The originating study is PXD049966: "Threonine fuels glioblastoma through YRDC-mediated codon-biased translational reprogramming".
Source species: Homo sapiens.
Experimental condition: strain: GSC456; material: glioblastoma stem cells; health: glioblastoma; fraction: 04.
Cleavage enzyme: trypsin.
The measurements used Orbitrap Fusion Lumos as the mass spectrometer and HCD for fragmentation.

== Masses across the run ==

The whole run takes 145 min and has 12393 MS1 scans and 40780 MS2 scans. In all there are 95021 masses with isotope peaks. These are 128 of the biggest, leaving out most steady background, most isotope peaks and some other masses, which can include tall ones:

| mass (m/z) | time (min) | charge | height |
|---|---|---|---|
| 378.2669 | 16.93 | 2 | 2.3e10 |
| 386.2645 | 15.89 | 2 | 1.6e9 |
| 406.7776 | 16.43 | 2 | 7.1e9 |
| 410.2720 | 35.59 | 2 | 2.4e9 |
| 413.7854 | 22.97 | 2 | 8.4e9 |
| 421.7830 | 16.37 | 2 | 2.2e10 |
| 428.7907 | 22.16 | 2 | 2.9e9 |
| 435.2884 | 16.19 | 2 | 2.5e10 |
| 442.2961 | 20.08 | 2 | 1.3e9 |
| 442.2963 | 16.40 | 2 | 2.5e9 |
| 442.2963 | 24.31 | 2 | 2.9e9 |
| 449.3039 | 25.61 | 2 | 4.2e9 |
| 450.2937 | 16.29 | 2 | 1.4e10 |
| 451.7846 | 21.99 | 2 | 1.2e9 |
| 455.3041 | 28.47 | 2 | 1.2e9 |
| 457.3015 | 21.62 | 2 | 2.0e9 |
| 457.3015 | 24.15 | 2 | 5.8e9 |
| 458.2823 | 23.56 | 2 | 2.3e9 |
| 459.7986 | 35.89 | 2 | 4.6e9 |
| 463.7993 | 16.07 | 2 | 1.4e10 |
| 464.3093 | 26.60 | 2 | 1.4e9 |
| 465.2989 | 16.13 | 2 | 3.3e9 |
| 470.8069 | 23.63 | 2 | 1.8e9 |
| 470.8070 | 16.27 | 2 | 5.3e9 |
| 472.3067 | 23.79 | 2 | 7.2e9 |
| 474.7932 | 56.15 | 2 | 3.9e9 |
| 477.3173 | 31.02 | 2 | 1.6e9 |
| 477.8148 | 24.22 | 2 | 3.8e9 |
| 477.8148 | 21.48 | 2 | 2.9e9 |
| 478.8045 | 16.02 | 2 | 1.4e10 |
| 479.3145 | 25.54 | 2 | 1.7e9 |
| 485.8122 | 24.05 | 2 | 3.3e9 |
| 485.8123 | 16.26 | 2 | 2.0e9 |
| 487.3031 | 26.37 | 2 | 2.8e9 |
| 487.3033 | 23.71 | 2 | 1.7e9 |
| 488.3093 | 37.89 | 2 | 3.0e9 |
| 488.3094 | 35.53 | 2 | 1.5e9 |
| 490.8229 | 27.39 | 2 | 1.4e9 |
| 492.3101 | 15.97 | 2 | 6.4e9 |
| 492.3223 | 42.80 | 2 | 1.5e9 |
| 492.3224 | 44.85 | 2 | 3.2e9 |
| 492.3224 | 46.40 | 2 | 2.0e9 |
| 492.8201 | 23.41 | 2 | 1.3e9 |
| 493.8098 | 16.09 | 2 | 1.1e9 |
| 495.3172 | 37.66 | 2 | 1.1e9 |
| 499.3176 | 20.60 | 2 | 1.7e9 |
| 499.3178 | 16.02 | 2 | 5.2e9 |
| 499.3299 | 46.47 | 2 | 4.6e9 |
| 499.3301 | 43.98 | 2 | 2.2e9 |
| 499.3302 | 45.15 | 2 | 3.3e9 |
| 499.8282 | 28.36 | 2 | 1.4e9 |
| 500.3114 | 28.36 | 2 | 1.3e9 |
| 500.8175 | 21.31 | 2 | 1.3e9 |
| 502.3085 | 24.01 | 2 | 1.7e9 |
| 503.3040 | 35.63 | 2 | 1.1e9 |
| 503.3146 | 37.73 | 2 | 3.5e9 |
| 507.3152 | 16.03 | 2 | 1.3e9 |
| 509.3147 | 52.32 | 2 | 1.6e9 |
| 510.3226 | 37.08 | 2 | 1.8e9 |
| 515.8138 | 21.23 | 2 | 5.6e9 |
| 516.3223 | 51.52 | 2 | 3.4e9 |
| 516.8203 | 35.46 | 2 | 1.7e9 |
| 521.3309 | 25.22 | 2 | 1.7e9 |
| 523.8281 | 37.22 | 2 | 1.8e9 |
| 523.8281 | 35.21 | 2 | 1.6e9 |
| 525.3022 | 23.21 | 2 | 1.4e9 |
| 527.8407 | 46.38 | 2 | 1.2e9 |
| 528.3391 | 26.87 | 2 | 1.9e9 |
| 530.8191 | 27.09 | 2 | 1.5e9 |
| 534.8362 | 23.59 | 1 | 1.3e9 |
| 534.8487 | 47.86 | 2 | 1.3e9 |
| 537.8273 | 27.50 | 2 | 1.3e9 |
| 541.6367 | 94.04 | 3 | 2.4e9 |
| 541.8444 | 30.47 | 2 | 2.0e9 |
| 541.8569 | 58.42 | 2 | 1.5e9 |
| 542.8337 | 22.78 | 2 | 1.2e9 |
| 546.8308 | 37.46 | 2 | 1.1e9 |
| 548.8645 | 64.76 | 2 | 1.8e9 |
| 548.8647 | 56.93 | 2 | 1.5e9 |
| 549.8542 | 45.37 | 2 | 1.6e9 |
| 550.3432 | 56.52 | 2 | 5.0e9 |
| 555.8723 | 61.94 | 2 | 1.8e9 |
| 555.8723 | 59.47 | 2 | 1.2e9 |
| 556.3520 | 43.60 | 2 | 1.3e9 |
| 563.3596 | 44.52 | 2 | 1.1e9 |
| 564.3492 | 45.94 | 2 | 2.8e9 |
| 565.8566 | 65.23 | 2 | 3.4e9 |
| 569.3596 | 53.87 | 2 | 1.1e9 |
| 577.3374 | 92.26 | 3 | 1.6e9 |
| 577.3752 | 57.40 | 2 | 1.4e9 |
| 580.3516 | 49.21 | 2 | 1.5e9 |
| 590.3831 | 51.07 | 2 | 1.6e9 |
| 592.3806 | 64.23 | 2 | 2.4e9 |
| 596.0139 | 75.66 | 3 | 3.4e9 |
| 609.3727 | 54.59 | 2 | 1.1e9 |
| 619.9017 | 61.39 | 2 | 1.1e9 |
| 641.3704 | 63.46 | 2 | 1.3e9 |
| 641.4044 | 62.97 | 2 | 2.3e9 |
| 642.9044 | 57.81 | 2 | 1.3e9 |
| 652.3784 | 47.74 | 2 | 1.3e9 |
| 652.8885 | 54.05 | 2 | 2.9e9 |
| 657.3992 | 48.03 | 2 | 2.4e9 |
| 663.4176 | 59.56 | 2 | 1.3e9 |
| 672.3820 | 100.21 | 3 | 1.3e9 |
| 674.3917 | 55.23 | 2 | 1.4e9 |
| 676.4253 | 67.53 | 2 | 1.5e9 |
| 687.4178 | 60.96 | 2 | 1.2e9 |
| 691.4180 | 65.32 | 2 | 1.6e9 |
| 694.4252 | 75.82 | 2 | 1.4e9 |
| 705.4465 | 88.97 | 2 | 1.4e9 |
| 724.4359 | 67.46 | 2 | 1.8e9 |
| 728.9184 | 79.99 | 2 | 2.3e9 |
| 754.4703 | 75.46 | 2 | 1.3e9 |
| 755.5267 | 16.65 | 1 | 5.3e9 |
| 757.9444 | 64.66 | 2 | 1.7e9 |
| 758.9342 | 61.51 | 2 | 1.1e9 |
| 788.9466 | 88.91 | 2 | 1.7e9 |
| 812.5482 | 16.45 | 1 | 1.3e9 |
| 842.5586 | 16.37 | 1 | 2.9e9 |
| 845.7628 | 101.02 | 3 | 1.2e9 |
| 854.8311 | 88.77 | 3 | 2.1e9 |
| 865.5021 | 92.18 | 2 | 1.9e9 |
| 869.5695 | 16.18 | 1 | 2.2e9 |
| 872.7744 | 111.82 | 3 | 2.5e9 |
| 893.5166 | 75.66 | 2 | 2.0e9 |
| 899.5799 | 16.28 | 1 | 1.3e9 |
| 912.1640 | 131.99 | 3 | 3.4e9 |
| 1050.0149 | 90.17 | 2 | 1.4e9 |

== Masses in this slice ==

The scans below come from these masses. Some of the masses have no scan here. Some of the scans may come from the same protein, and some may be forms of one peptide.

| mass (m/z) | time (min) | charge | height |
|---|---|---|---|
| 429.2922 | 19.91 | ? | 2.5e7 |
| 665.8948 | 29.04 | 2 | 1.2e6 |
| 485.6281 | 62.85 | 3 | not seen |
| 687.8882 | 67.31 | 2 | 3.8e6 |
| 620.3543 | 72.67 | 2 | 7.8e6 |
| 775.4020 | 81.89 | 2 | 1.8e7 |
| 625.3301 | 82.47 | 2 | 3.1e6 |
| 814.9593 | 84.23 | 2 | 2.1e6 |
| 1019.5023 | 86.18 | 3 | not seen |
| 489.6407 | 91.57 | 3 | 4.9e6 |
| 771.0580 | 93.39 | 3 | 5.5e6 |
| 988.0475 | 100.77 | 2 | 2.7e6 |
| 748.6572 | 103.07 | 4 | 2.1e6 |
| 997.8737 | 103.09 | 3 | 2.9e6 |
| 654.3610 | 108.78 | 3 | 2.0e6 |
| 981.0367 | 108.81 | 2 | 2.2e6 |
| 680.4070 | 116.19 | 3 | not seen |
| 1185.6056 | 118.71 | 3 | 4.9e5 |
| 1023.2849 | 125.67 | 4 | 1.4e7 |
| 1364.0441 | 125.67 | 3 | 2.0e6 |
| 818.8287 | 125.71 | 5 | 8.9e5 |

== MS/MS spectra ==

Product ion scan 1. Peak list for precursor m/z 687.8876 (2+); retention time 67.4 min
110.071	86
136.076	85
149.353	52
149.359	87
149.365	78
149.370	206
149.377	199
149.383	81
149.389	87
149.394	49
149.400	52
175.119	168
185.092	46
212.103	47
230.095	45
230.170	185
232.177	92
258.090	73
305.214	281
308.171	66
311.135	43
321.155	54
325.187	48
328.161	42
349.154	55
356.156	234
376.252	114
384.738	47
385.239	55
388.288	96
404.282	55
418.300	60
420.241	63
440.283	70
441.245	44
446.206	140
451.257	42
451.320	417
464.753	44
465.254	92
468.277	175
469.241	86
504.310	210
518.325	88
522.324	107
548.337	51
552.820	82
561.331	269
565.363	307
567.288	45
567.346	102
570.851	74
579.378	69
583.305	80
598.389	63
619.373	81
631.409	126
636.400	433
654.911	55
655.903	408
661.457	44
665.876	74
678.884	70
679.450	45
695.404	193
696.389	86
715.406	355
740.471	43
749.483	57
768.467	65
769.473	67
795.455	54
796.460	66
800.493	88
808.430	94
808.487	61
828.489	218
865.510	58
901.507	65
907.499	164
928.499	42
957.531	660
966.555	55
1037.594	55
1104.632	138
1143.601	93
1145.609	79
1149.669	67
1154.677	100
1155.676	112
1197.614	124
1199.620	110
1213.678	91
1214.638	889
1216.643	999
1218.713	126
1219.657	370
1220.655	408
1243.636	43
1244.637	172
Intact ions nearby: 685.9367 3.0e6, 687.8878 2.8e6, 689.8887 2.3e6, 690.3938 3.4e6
Identified fragments: 136.076 [imm Y], 175.119 [y1], 305.214 [whole tag], 321.155 [y2-NH3], 440.283 [a1], 468.277 [b1], 567.288 [y5], 567.346 [b2], 678.884 [precursor-H2O^2], 695.404 [b3], 808.430 [y7], 808.487 [b4], 865.510 [b5], 907.499 [y8], 966.555 [b6], 1037.594 [b7]
Candidate peptides:
1. [TMTpro]-YVQLGTAYR 0.90

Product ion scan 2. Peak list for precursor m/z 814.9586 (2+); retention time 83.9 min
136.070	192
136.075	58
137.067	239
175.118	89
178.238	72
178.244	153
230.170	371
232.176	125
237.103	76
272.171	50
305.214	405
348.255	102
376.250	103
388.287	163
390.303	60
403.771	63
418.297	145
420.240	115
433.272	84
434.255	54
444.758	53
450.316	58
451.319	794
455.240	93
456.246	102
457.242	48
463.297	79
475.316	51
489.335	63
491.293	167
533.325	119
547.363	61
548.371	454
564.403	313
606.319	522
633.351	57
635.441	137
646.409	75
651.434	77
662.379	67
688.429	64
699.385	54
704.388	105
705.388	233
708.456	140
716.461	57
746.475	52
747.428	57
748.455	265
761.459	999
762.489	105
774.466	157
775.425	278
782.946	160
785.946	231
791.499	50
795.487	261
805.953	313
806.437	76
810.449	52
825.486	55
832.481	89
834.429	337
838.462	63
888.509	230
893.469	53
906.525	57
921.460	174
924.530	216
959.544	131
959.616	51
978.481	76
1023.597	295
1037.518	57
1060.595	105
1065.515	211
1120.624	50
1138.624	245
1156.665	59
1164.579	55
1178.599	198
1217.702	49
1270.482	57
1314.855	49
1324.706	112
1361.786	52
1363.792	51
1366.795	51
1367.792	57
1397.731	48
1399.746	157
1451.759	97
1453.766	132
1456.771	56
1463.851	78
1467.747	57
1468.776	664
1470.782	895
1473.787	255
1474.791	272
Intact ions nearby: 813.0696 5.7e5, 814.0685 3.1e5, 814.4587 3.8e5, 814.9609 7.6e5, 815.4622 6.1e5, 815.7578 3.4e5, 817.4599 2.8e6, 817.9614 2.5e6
Identified fragments: 305.214 [whole tag], 451.319 [y1], 463.297 [a1], 491.293 [b1], 564.403 [y2], 606.319 [b2], 651.434 [y3], 705.388 [b3], 708.456 [y4], 795.487 [y5], 805.953 [precursor-H2O^2], 806.437 [precursor-NH3^2], 834.429 [b4], 893.469 [a5], 906.525 [y6-H2O], 921.460 [b5], 924.530 [y6], 978.481 [b6], 1023.597 [y7], 1037.518 [a7], 1065.515 [b7], 1120.624 [y8-H2O], 1138.624 [y8], 1178.599 [b8]
Candidate peptides:
1. [TMTpro]-WDVESGSLK[TMTpro] 0.99

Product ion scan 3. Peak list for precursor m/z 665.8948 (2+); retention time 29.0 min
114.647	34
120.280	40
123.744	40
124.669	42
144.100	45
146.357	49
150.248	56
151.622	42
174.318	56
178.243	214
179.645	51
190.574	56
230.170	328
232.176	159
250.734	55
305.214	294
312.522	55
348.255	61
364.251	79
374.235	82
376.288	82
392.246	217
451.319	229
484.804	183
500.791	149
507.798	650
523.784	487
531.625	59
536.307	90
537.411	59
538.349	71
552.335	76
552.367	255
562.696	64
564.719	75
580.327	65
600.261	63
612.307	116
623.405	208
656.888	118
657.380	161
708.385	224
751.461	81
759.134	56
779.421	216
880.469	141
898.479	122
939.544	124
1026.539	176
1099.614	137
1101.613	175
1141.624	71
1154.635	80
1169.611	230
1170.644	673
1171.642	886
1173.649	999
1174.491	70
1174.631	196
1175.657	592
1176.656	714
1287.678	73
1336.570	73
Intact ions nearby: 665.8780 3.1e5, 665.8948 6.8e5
Identified fragments: 305.214 [whole tag], 364.251 [a1], 392.246 [b1], 451.319 [y1], 552.335 [a3], 552.367 [y2], 580.327 [b3], 623.405 [y3], 656.888 [precursor-H2O^2], 657.380 [precursor-NH3^2], 708.385 [b4], 751.461 [y4], 779.421 [b5], 880.469 [b6], 939.544 [y6]
Candidate peptides:
1. [TMTpro]-SSTQATK[TMTpro] 0.95

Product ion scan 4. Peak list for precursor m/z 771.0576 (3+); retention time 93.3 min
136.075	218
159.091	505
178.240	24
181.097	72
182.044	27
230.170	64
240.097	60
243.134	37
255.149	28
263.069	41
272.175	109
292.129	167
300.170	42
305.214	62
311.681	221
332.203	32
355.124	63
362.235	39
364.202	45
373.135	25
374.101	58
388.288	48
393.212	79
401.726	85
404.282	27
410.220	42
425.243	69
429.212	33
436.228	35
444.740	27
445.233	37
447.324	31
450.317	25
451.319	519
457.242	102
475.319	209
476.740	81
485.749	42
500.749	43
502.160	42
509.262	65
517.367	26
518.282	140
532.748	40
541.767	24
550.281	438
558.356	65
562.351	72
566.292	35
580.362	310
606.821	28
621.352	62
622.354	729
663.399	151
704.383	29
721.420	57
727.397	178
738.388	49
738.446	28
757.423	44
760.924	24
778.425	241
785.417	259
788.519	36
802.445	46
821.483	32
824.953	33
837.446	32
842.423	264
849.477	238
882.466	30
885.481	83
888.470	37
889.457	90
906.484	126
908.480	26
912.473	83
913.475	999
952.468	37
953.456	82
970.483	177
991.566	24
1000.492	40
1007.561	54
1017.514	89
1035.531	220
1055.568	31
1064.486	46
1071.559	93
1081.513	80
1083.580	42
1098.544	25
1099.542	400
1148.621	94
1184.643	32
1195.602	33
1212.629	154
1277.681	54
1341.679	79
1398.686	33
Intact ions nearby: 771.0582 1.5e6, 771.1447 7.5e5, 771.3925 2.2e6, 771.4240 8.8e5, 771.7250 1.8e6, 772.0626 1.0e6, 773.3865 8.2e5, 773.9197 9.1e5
Identified fragments: 136.075 [imm Y], 159.091 [imm W], 243.134 [IE internal], 263.069 [DM[Oxidation] internal], 272.175 [WI-CO internal], 292.129 [YQ internal], 300.170 [WI internal], 305.214 [whole tag], 332.203 [y3-CH4SO^2], 355.124 [EQD-H2O internal], 362.235 [b1], 364.202 [y3^2], 373.135 [EQD internal], 429.212 [WIE internal], 447.324 [a2], 451.319 [y1], 475.319 [b2], 476.740 [y5-H2O^2], 485.749 [y5^2], 558.356 [b3-CH4SO], 562.351 [y2-H2O], 580.362 [y2], 622.354 [b3], 663.399 [y3-CH4SO], 721.420 [b4-CH4SO], 727.397 [y3], 757.423 [a4], 778.425 [y4-CH4SO], 785.417 [b4], 842.423 [y4], 849.477 [b5-CH4SO], 885.481 [a5], 906.484 [y5-CH4SO], 913.475 [b5], 952.468 [y5-H2O], 953.456 [y5-NH3], 970.483 [y5], 1035.531 [y6-CH4SO], 1081.513 [y6-H2O], 1184.643 [a7], 1195.602 [b7-NH3], 1212.629 [b7], 1277.681 [b8-CH4SO], 1341.679 [b8], 1398.686 [y8]
Candidate peptides:
1. [TMTpro]-GLM[Oxidation]YQWIEQDM[Oxidation]EK[TMTpro] 0.99

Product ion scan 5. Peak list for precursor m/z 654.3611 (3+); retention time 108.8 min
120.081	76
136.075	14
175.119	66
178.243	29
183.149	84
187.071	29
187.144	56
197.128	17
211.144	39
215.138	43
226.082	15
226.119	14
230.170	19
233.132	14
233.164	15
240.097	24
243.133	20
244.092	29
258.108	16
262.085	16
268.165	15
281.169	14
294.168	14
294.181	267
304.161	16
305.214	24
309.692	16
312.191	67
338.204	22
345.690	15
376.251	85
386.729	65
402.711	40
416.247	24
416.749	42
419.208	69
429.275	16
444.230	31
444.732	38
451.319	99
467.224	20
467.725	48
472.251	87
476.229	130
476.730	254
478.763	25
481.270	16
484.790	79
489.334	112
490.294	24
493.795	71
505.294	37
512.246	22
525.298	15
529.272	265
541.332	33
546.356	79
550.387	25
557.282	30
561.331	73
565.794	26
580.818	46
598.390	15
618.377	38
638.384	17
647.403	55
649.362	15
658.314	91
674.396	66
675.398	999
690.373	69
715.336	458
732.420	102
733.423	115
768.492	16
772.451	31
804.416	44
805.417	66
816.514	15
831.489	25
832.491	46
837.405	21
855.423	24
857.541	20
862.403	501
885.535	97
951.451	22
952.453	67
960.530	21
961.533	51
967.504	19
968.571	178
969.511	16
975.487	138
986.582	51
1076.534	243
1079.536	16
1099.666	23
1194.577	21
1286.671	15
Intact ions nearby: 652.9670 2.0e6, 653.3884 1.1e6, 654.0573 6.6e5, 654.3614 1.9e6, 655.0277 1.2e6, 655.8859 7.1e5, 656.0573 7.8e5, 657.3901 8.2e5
Identified fragments: 120.081 [imm F], 175.119 [y1], 183.149 [PI-CO internal], 187.071 [GE internal], 187.144 [IT-CO internal], 197.128 [IT-H2O internal], 211.144 [PI internal], 215.138 [IT internal], 226.082 [GEG-H2O internal], 226.119 [GPA internal], 244.092 [GEG internal], 294.181 [PIT-H2O internal], 304.161 [y2], 305.214 [whole tag], 312.191 [PIT internal], 376.251 [b1], 472.251 [y4], 489.334 [b2], 512.246 [y5-NH3], 529.272 [y5], 546.356 [b3], 647.403 [a4], 658.314 [y6], 675.398 [b4], 715.336 [y7], 772.451 [b5], 857.541 [a6], 862.403 [y8], 885.535 [b6], 968.571 [b7-H2O], 975.487 [y9], 986.582 [b7], 1076.534 [y10], 1099.666 [b8], 1286.671 [y12]
Candidate peptides:
1. [TMTpro]-ALGEPITLFGEGPAER 0.99

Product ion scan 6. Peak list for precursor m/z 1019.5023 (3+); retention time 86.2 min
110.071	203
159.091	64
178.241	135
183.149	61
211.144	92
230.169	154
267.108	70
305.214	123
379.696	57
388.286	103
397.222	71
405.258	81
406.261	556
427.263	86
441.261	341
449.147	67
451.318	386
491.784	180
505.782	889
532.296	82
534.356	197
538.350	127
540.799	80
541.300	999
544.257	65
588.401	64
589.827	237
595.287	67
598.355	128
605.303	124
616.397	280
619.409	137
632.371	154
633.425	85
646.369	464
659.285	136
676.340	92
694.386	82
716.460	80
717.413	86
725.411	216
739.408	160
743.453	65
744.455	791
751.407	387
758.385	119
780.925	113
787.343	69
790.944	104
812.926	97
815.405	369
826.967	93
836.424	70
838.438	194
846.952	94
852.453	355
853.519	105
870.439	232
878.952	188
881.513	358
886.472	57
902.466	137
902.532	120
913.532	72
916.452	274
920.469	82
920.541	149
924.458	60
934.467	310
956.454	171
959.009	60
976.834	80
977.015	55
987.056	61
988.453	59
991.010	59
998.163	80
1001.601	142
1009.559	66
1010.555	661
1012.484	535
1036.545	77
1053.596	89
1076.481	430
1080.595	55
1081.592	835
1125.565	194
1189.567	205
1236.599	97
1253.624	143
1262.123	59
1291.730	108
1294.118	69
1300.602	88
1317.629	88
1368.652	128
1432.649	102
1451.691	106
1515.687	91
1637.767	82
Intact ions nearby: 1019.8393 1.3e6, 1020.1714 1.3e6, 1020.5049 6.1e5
Identified fragments: 110.071 [imm H], 159.091 [imm W], 183.149 [PL-CO internal], 211.144 [PL internal], 267.108 [HE internal], 305.214 [whole tag], 379.696 [y3^2], 397.222 [PLW internal], 406.261 [b1], 441.261 [b5^2], 449.147 [WM[Oxidation]D internal], 451.318 [y1], 505.782 [b6^2], 532.296 [b7-H2O^2], 534.356 [y2-CH4SO], 541.300 [b7^2], 544.257 [PLWM[Oxidation] internal], 588.401 [a3], 589.827 [b8^2], 595.287 [y7^2], 598.355 [y2], 605.303 [PLQHE internal], 616.397 [b3], 646.369 [b9^2], 659.285 [PLWM[Oxidation]D internal], 676.340 [PLQHEA internal], 694.386 [y3-CH4SO], 716.460 [a4], 739.408 [b10^2], 744.455 [b4], 751.407 [y4-CH4SO], 758.385 [y3], 787.343 [PLWM[Oxidation]DQ internal], 812.926 [b11^2], 815.405 [y4], 852.453 [y5-CH4SO], 853.519 [a5], 870.439 [b12^2], 881.513 [b5], 916.452 [y5], 934.467 [b13^2], 956.454 [y13-CH4SO^2], 988.453 [y13^2], 991.010 [b14^2], 998.163 [precursor-CH4SO^3], 1010.555 [b6], 1012.484 [y6-CH4SO], 1053.596 [a7], 1076.481 [y6], 1081.592 [b7], 1125.565 [y7-CH4SO], 1189.567 [y7], 1253.624 [y8-CH4SO], 1291.730 [b9], 1300.602 [y8-NH3], 1317.629 [y8], 1368.652 [y9-CH4SO], 1432.649 [y9], 1515.687 [y10-CH4SO]
Candidate peptides:
1. [TMTpro]-TPLQHEAPLWM[Oxidation]DQLC[Carbamidomethyl]TGC[Carbamidomethyl]M[Oxidation]K[TMTpro] 0.99

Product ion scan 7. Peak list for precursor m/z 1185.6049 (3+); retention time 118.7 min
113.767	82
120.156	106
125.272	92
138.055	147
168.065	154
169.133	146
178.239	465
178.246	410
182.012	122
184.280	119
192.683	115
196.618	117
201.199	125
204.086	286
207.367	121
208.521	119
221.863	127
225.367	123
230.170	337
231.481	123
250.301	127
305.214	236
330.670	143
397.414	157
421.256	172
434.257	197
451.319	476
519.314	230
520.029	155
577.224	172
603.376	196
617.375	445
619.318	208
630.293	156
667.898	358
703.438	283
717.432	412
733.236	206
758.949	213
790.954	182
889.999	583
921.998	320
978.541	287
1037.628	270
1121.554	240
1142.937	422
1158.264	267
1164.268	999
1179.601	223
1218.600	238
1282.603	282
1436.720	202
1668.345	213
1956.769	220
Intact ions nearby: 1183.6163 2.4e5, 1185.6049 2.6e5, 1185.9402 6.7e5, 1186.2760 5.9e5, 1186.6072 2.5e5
Identified fragments: 305.214 [whole tag], 421.256 [y3], 434.257 [b1], 519.314 [b4^2], 617.375 [b6^2], 619.318 [y5-CH4SO], 667.898 [b7^2], 717.432 [b8^2], 790.954 [b9^2], 921.998 [b11^2], 978.541 [b12^2], 1037.628 [b4], 1164.268 [precursor-CH4SO^3], 1179.601 [precursor-H2O^3], 1282.603 [y11]
Candidate peptides:
1. [TMTpro]-ENGK[TMTpro]PVTVM[Oxidation]FDLSETGINSIDM[Oxidation]DFVR 0.90

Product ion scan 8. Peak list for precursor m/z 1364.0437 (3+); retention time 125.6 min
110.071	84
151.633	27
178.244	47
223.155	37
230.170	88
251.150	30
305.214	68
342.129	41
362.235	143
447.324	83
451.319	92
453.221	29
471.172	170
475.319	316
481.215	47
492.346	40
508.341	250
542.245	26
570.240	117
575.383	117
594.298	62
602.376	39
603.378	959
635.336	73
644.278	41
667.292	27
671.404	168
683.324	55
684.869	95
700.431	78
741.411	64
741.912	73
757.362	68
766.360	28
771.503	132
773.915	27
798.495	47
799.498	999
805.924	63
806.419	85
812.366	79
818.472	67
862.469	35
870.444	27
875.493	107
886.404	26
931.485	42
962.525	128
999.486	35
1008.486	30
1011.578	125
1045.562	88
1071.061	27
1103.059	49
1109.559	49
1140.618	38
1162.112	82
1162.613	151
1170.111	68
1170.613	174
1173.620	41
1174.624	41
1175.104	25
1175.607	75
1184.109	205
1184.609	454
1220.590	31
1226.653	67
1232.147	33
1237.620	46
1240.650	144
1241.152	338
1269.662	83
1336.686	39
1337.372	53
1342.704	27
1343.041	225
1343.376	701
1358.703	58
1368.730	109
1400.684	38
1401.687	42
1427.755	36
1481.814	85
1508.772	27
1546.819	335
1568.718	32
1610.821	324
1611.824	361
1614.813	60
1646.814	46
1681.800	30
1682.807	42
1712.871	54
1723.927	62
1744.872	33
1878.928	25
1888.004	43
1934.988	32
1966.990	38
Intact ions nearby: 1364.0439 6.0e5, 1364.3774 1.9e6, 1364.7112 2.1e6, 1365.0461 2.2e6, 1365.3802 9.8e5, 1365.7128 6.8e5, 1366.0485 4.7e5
Identified fragments: 110.071 [imm H], 223.155 [HI-CO internal], 251.150 [HI internal], 305.214 [whole tag], 342.129 [PDE internal], 362.235 [b1], 447.324 [a2], 451.319 [y1], 471.172 [PDEE internal], 475.319 [b2], 508.341 [y2], 570.240 [PDEEV internal], 575.383 [a3], 603.378 [b3], 667.292 [PVPDEE internal], 671.404 [y3], 683.324 [PDEEVI internal], 700.431 [b4], 771.503 [a5], 799.498 [b5], 818.472 [y4], 875.493 [y5], 962.525 [y6], 1011.578 [b7], 1045.562 [y7-CH4SO], 1109.559 [y7], 1140.618 [b8], 1173.620 [y8-CH4SO], 1174.624 [y8-CH4SO 13C], 1175.104 [b19-H2O^2], 1175.607 [b19-NH3^2], 1184.109 [b19^2], 1184.609 [b19^2 13C], 1220.590 [y8-NH3], 1232.147 [b20-NH3^2], 1237.620 [y8], 1240.650 [b20^2], 1241.152 [b20^2 13C], 1269.662 [b9], 1336.686 [y9-CH4SO], 1342.704 [precursor-CH4SO^3], 1368.730 [b10], 1400.684 [y9], 1401.687 [y9 13C], 1481.814 [b11], 1546.819 [y11-CH4SO], 1610.821 [y11], 1611.824 [y11 13C], 1723.927 [b13]
Candidate peptides:
1. [TMTpro]-GLQPVPDEEVIELYGGTQHIPLYQM[Oxidation]SGFYGK[TMTpro] 0.99

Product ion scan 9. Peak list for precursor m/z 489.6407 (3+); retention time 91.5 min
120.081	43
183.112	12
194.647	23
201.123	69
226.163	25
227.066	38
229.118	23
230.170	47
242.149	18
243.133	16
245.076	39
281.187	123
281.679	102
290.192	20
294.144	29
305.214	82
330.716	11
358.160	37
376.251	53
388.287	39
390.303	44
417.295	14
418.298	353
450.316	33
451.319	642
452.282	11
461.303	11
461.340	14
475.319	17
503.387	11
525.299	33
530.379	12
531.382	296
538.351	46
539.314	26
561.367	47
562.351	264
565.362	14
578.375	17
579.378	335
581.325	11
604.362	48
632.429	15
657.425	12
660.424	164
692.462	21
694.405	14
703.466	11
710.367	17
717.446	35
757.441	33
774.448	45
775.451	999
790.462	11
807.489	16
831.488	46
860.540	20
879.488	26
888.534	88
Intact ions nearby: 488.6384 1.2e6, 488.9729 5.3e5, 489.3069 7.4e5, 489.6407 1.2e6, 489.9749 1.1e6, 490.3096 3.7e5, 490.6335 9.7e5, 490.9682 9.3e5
Identified fragments: 201.123 [DL-CO internal], 226.163 [y1^2], 227.066 [ED-H2O internal], 229.118 [DL internal], 242.149 [LQ internal], 243.133 [LE internal], 245.076 [ED internal], 281.679 [y2-NH3^2], 290.192 [y2^2], 305.214 [whole tag], 358.160 [LED internal], 390.303 [a1], 418.298 [b1], 451.319 [y1], 503.387 [a2], 531.382 [b2], 561.367 [y2-H2O], 562.351 [y2-NH3], 579.378 [y2], 632.429 [a3], 660.424 [b3], 692.462 [y3], 757.441 [b4-H2O], 775.451 [b4], 790.462 [y4-NH3], 807.489 [y4], 860.540 [a5], 888.534 [b5]
Candidate peptides:
1. [TMTpro]-LLEDLQK[TMTpro] 0.65
2. [TMTpro]-LLEDIQK[TMTpro] 0.20
I/L variants: identical fragment masses.

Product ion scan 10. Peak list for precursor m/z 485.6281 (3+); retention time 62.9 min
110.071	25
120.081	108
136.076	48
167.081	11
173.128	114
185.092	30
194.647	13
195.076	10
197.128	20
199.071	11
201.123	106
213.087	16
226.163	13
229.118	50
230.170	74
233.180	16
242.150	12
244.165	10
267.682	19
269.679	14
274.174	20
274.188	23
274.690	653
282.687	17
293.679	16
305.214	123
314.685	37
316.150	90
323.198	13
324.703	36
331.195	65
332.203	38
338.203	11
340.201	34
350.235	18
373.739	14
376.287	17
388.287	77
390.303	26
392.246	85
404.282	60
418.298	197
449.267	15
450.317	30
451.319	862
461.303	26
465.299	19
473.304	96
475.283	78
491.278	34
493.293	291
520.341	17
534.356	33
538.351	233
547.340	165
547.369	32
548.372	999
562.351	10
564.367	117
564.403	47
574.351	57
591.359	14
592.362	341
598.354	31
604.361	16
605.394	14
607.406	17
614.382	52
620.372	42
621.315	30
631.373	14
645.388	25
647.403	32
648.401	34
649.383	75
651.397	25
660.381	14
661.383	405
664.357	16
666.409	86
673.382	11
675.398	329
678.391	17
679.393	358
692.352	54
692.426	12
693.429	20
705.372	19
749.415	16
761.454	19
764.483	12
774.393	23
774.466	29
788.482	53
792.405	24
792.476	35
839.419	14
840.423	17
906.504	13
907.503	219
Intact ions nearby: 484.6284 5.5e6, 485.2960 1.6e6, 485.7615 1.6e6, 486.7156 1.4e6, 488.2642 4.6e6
Identified fragments: 173.128 [TV-CO internal], 185.092 [DP-CO internal], 201.123 [TV internal], 213.087 [DP internal], 226.163 [y1^2], 229.118 [LD internal], 274.690 [y2^2], 305.214 [whole tag], 316.150 [SLD internal], 323.198 [y3-H2O^2], 332.203 [y3^2], 392.246 [b1], 451.319 [y1], 465.299 [a2], 475.283 [b2-H2O], 493.293 [b2], 548.372 [y2], 564.367 [a3], 574.351 [b3-H2O], 592.362 [b3], 645.388 [y3-H2O], 651.397 [a4], 661.383 [b4-H2O], 679.393 [b4], 764.483 [a5], 774.466 [b5-H2O], 792.476 [b5], 907.503 [b6]
Candidate peptides:
1. [TMTpro]-STVSLDPK[TMTpro] 0.99

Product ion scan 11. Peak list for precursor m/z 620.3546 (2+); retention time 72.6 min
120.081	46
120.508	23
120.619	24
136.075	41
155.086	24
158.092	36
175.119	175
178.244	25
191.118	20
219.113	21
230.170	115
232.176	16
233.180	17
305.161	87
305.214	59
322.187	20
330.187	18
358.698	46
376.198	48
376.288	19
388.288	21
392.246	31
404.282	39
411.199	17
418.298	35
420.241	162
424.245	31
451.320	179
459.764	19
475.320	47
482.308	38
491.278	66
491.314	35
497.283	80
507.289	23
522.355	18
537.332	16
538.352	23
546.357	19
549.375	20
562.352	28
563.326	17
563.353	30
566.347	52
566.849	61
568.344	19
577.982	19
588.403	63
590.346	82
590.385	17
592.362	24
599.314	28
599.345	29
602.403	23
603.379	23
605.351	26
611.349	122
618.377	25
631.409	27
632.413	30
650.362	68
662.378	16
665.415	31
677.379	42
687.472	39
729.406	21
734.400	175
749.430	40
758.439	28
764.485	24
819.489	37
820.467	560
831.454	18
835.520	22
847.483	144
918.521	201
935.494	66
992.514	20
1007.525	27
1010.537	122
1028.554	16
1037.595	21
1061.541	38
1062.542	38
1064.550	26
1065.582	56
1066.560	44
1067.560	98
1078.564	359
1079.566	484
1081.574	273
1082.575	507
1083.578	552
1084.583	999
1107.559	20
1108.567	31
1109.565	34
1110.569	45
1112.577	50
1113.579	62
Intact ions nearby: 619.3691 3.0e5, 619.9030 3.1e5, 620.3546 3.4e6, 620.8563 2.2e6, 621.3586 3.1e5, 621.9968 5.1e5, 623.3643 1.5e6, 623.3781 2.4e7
Identified fragments: 120.081 [imm F], 158.092 [y1-NH3], 175.119 [y1], 305.161 [y2-NH3], 305.214 [whole tag], 322.187 [y2], 376.198 [y3-NH3], 392.246 [a1], 420.241 [b1], 491.278 [b2], 562.352 [a3], 563.326 [y5], 590.346 [b3], 611.349 [precursor-H2O^2], 650.362 [y6], 677.379 [b4], 734.400 [b5], 749.430 [y7], 819.489 [a6], 820.467 [y8], 847.483 [b6], 918.521 [b7], 1037.595 [a8], 1065.582 [b8]
Candidate peptides:
1. [TMTpro]-DAVSGLAFR 0.99

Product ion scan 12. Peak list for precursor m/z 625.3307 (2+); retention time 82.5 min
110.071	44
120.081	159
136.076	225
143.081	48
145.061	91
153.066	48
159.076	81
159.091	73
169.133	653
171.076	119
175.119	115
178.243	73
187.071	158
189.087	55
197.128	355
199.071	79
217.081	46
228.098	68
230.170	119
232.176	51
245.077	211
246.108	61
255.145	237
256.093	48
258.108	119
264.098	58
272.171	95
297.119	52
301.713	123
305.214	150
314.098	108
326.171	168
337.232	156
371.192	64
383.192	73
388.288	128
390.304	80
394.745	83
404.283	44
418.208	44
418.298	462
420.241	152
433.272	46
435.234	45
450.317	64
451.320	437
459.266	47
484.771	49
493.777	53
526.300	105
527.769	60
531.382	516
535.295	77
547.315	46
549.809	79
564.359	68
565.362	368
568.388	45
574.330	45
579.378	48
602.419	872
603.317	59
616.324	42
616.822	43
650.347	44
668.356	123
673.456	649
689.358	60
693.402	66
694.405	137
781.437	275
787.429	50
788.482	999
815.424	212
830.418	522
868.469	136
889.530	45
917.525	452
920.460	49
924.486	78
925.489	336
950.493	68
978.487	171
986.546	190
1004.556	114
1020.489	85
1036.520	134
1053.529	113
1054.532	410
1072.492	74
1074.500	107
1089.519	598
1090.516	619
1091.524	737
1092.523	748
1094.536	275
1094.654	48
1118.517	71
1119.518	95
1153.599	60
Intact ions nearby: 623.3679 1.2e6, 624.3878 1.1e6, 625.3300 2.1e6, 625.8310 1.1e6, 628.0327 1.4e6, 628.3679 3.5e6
Identified fragments: 120.081 [imm F], 136.076 [imm Y], 175.119 [y1], 255.145 [y2-NH3], 272.171 [y2], 305.214 [whole tag], 418.208 [y3-NH3], 420.241 [b1], 435.234 [y3], 616.324 [precursor-H2O^2], 616.822 [precursor-NH3^2], 650.347 [b3-H2O], 668.356 [b3], 787.429 [a4], 815.424 [b4], 830.418 [y6], 950.493 [a5], 978.487 [b5]
Candidate peptides:
1. [TMTpro]-DFTFYPR 0.50

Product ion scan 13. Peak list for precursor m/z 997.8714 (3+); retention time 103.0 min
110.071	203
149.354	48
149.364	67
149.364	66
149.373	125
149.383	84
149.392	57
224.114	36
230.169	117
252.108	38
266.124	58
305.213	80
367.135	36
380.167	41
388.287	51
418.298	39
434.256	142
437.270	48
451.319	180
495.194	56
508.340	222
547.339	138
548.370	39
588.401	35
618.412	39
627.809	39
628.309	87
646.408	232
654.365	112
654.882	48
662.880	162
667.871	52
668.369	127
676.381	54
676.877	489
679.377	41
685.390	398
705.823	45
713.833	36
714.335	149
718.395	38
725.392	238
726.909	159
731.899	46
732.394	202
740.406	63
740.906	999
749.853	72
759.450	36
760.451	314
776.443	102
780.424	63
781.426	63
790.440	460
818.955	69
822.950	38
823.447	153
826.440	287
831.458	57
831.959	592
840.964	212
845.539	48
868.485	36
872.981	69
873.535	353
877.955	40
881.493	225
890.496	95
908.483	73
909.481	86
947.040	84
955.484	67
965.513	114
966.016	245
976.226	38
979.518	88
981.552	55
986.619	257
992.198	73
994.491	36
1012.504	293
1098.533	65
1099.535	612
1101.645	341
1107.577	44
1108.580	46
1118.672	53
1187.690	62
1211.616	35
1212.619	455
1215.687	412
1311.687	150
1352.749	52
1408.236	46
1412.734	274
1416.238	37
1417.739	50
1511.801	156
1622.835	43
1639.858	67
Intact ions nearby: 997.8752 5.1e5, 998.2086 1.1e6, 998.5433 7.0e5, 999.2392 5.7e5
Identified fragments: 110.071 [imm H], 224.114 [NH-CO internal], 252.108 [NH internal], 266.124 [HQ internal], 305.213 [whole tag], 367.135 [DNH internal], 380.167 [NHQ internal], 434.256 [b1], 451.319 [y1], 495.194 [DNHQ internal], 508.340 [y2], 547.339 [b2], 618.412 [a3], 646.408 [b3], 667.871 [b9-H2O^2], 668.369 [y3], 676.877 [b9^2], 725.392 [y4], 731.899 [b10-H2O^2], 732.394 [b10-NH3^2], 740.906 [b10^2], 760.451 [b4], 790.440 [b11^2], 826.440 [y5], 831.959 [b12-H2O^2], 840.964 [b12^2], 845.539 [a5], 873.535 [b5], 881.493 [b13-H2O^2], 890.496 [b13^2], 947.040 [b14^2], 955.484 [y6], 981.552 [b15-H2O^2], 986.619 [b6], 992.198 [precursor-NH3^3], 994.491 [y7-H2O], 1012.504 [y7], 1099.535 [y8], 1101.645 [b7], 1107.577 [y18-H2O^2], 1187.690 [a8], 1212.619 [y9], 1215.687 [b8], 1311.687 [y10], 1352.749 [b9], 1412.734 [y11], 1511.801 [y12], 1622.835 [y13-NH3], 1639.858 [y13]
Candidate peptides:
1. [TMTpro]-ELVNLIDNHQVTVISGETGC[Carbamidomethyl]GK[TMTpro] 0.99

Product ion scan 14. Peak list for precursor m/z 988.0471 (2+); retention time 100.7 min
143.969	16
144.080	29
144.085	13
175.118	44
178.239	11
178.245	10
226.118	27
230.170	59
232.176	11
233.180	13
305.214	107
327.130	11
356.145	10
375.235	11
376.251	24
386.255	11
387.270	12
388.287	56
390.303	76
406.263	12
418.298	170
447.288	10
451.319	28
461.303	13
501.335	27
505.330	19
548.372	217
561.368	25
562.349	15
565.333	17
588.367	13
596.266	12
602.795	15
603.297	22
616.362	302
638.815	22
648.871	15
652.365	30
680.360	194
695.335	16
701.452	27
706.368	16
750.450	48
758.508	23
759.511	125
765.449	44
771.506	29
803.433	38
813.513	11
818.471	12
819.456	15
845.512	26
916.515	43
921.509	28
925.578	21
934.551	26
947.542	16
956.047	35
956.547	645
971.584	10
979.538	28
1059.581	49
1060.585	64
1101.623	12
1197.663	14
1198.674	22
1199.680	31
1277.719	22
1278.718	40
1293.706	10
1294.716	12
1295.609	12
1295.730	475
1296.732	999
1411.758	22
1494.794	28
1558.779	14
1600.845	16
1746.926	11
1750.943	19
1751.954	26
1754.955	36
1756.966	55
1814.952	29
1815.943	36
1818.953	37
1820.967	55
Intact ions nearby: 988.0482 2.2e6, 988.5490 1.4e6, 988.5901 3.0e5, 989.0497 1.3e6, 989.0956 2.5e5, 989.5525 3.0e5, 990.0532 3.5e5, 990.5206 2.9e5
Identified fragments: 175.118 [y1], 305.214 [whole tag], 375.235 [y3], 386.255 [y7^2], 390.303 [a1], 418.298 [b1], 501.335 [b2-CH4SO], 565.333 [b2], 596.266 [PPSNEA internal], 616.362 [b3-CH4SO], 652.365 [a3], 680.360 [b3], 771.506 [y7], 956.047 [precursor-CH4SO^2], 979.538 [precursor-NH3^2], 1101.623 [y10], 1198.674 [y11], 1199.680 [y11 13C], 1277.719 [y12-H2O], 1295.730 [y12], 1600.845 [b12]
Candidate peptides:
1. [TMTpro]-LM[Oxidation]DPPSNEAVLLSIR 0.99

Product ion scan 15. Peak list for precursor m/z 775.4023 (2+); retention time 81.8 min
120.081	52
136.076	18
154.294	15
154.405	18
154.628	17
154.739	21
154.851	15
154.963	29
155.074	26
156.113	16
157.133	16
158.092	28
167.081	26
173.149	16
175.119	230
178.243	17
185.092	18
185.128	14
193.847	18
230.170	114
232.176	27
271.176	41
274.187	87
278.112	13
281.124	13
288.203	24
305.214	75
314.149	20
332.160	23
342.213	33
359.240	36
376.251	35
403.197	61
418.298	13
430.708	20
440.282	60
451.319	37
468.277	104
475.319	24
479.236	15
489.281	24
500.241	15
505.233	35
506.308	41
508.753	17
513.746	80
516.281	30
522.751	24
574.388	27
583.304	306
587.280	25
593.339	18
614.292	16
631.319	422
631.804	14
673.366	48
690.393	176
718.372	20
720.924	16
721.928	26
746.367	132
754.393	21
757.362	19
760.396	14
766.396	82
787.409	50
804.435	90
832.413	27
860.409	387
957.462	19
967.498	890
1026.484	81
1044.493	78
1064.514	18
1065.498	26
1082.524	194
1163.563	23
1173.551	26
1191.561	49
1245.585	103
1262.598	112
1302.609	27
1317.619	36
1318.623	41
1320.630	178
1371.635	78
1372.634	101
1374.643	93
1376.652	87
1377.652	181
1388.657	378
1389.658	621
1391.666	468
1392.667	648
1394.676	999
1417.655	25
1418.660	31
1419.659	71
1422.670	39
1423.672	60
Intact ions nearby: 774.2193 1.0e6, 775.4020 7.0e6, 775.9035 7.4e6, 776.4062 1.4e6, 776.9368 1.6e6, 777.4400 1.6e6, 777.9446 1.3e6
Identified fragments: 120.081 [imm F], 136.076 [imm Y], 158.092 [y1-NH3], 175.119 [y1], 271.176 [y2-NH3], 288.203 [y2], 305.214 [whole tag], 314.149 [PSF-H2O internal], 332.160 [PSF internal], 342.213 [y3-NH3], 359.240 [y3], 403.197 [PSFA internal], 440.282 [a1], 468.277 [b1], 489.281 [y4-NH3], 506.308 [y4], 516.281 [PSFAI internal], 583.304 [b2], 593.339 [y5], 673.366 [y6-NH3], 690.393 [y6], 718.372 [a3], 746.367 [b3], 766.396 [precursor-H2O^2], 787.409 [y7-NH3], 804.435 [y7], 832.413 [a4], 860.409 [b4], 957.462 [b5], 967.498 [y8], 1026.484 [b6-H2O], 1044.493 [b6], 1064.514 [y9-H2O], 1065.498 [y9-NH3], 1082.524 [y9], 1163.563 [a7], 1173.551 [b7-H2O], 1191.561 [b7], 1262.598 [b8]
Candidate peptides:
1. [TMTpro]-YDYNPSFAIR 0.99

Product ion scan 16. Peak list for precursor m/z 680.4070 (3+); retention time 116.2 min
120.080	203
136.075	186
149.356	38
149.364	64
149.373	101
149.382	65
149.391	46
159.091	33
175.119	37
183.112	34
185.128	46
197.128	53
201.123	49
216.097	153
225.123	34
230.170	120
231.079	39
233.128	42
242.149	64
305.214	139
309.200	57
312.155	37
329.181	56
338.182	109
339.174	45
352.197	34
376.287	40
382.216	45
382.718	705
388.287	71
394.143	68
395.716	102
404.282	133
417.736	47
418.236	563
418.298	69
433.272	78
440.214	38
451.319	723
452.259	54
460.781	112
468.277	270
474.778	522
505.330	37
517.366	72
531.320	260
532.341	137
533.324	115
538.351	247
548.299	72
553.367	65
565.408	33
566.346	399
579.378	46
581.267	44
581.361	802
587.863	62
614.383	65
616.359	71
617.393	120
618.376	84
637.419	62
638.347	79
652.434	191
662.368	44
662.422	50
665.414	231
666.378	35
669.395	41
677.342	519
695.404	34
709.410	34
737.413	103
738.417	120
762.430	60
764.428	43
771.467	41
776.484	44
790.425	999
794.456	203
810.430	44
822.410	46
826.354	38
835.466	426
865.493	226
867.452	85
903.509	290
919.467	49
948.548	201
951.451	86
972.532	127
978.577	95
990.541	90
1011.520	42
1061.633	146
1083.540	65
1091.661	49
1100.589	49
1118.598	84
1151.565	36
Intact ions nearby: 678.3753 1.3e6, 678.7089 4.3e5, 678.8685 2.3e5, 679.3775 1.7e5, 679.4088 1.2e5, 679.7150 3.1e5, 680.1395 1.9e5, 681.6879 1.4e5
Identified fragments: 305.214 [whole tag], 418.298 [b1], 451.319 [y1], 566.346 [y2], 617.393 [b3], 665.414 [y3], 764.428 [b4], 771.467 [b5-CH4SO], 794.456 [y4], 835.466 [b5], 865.493 [y5], 948.548 [b6], 978.577 [y6], 1061.633 [b7], 1091.661 [y7]
Candidate peptides:
1. [TMTpro]-LAQM[Oxidation]AILLAEVDK[TMTpro] 0.99

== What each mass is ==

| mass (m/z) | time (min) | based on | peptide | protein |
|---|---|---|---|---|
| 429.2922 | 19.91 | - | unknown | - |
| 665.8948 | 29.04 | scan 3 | [TMTpro]-SSTQATK[TMTpro] | PRPF4 |
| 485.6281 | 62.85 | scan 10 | [TMTpro]-STVSLDPK[TMTpro] | PRPF4 |
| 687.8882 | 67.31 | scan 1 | [TMTpro]-YVQLGTAYR | NT5DC2 |
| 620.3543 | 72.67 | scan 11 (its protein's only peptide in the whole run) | [TMTpro]-DAVSGLAFR | RRP9 (rests on one peptide) |
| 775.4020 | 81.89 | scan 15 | [TMTpro]-YDYNPSFAIR | NT5DC2 |
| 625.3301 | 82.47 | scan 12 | [TMTpro]-DFTFYPR (uncertain) | NT5DC2, if the peptide is right |
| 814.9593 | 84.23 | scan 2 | [TMTpro]-WDVESGSLK[TMTpro] | WDR12 |
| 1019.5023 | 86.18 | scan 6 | [TMTpro]-TPLQHEAPLWM[Oxidation]DQLC[Carbamidomethyl]TGC[Carbamidomethyl]M[Oxidation]K[TMTpro] | NT5DC2 |
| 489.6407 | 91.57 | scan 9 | [TMTpro]-LLEDLQK[TMTpro] (I or L uncertain) | DHX36 (or a close relative) |
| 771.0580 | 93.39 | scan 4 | [TMTpro]-GLM[Oxidation]YQWIEQDM[Oxidation]EK[TMTpro] | NT5DC2 |
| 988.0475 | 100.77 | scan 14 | [TMTpro]-LM[Oxidation]DPPSNEAVLLSIR | DHX36 |
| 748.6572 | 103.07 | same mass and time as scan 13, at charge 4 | [TMTpro]-ELVNLIDNHQVTVISGETGC[Carbamidomethyl]GK[TMTpro] | DHX36 |
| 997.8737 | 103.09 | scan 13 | [TMTpro]-ELVNLIDNHQVTVISGETGC[Carbamidomethyl]GK[TMTpro] | DHX36 |
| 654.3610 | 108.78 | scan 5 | [TMTpro]-ALGEPITLFGEGPAER | PRPF4 |
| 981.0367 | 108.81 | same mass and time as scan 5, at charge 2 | [TMTpro]-ALGEPITLFGEGPAER | PRPF4 |
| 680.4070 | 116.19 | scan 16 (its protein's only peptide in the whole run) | [TMTpro]-LAQM[Oxidation]AILLAEVDK[TMTpro] | ANGEL1 (rests on one peptide) |
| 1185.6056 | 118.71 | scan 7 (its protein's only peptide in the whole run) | [TMTpro]-ENGK[TMTpro]PVTVM[Oxidation]FDLSETGINSIDM[Oxidation]DFVR | MOSPD2 (rests on one peptide) |
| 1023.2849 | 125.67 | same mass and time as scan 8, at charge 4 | [TMTpro]-GLQPVPDEEVIELYGGTQHIPLYQM[Oxidation]SGFYGK[TMTpro] | NT5DC2 |
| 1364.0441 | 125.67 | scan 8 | [TMTpro]-GLQPVPDEEVIELYGGTQHIPLYQM[Oxidation]SGFYGK[TMTpro] | NT5DC2 |
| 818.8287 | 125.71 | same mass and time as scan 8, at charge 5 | [TMTpro]-GLQPVPDEEVIELYGGTQHIPLYQM[Oxidation]SGFYGK[TMTpro] | NT5DC2 |

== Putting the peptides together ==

- Scans 1, 4, 6, 8 and 15: 5 peptides of 5'-nucleotidase domain-containing protein 2 (NT5DC2, Q9H857). These scans cover residues 110-119, 138-177, 230-242 and 490-509 of its 520 residues. Scan 12 may belong here too.
- Scans 3, 5 and 10: 3 peptides of U4/U6 small nuclear ribonucleoprotein Prp4 (PRPF4, O43172). These scans cover residues 7-13, 114-129 and 285-292 of its 522 residues.
- Scans 9, 13 and 14: 3 peptides of ATP-dependent DNA/RNA helicase DHX36 (DHX36, Q9H2U1). These scans cover residues 184-190, 215-236 and 658-672 of its 1008 residues. 1 of the peptides could also come from a close relative.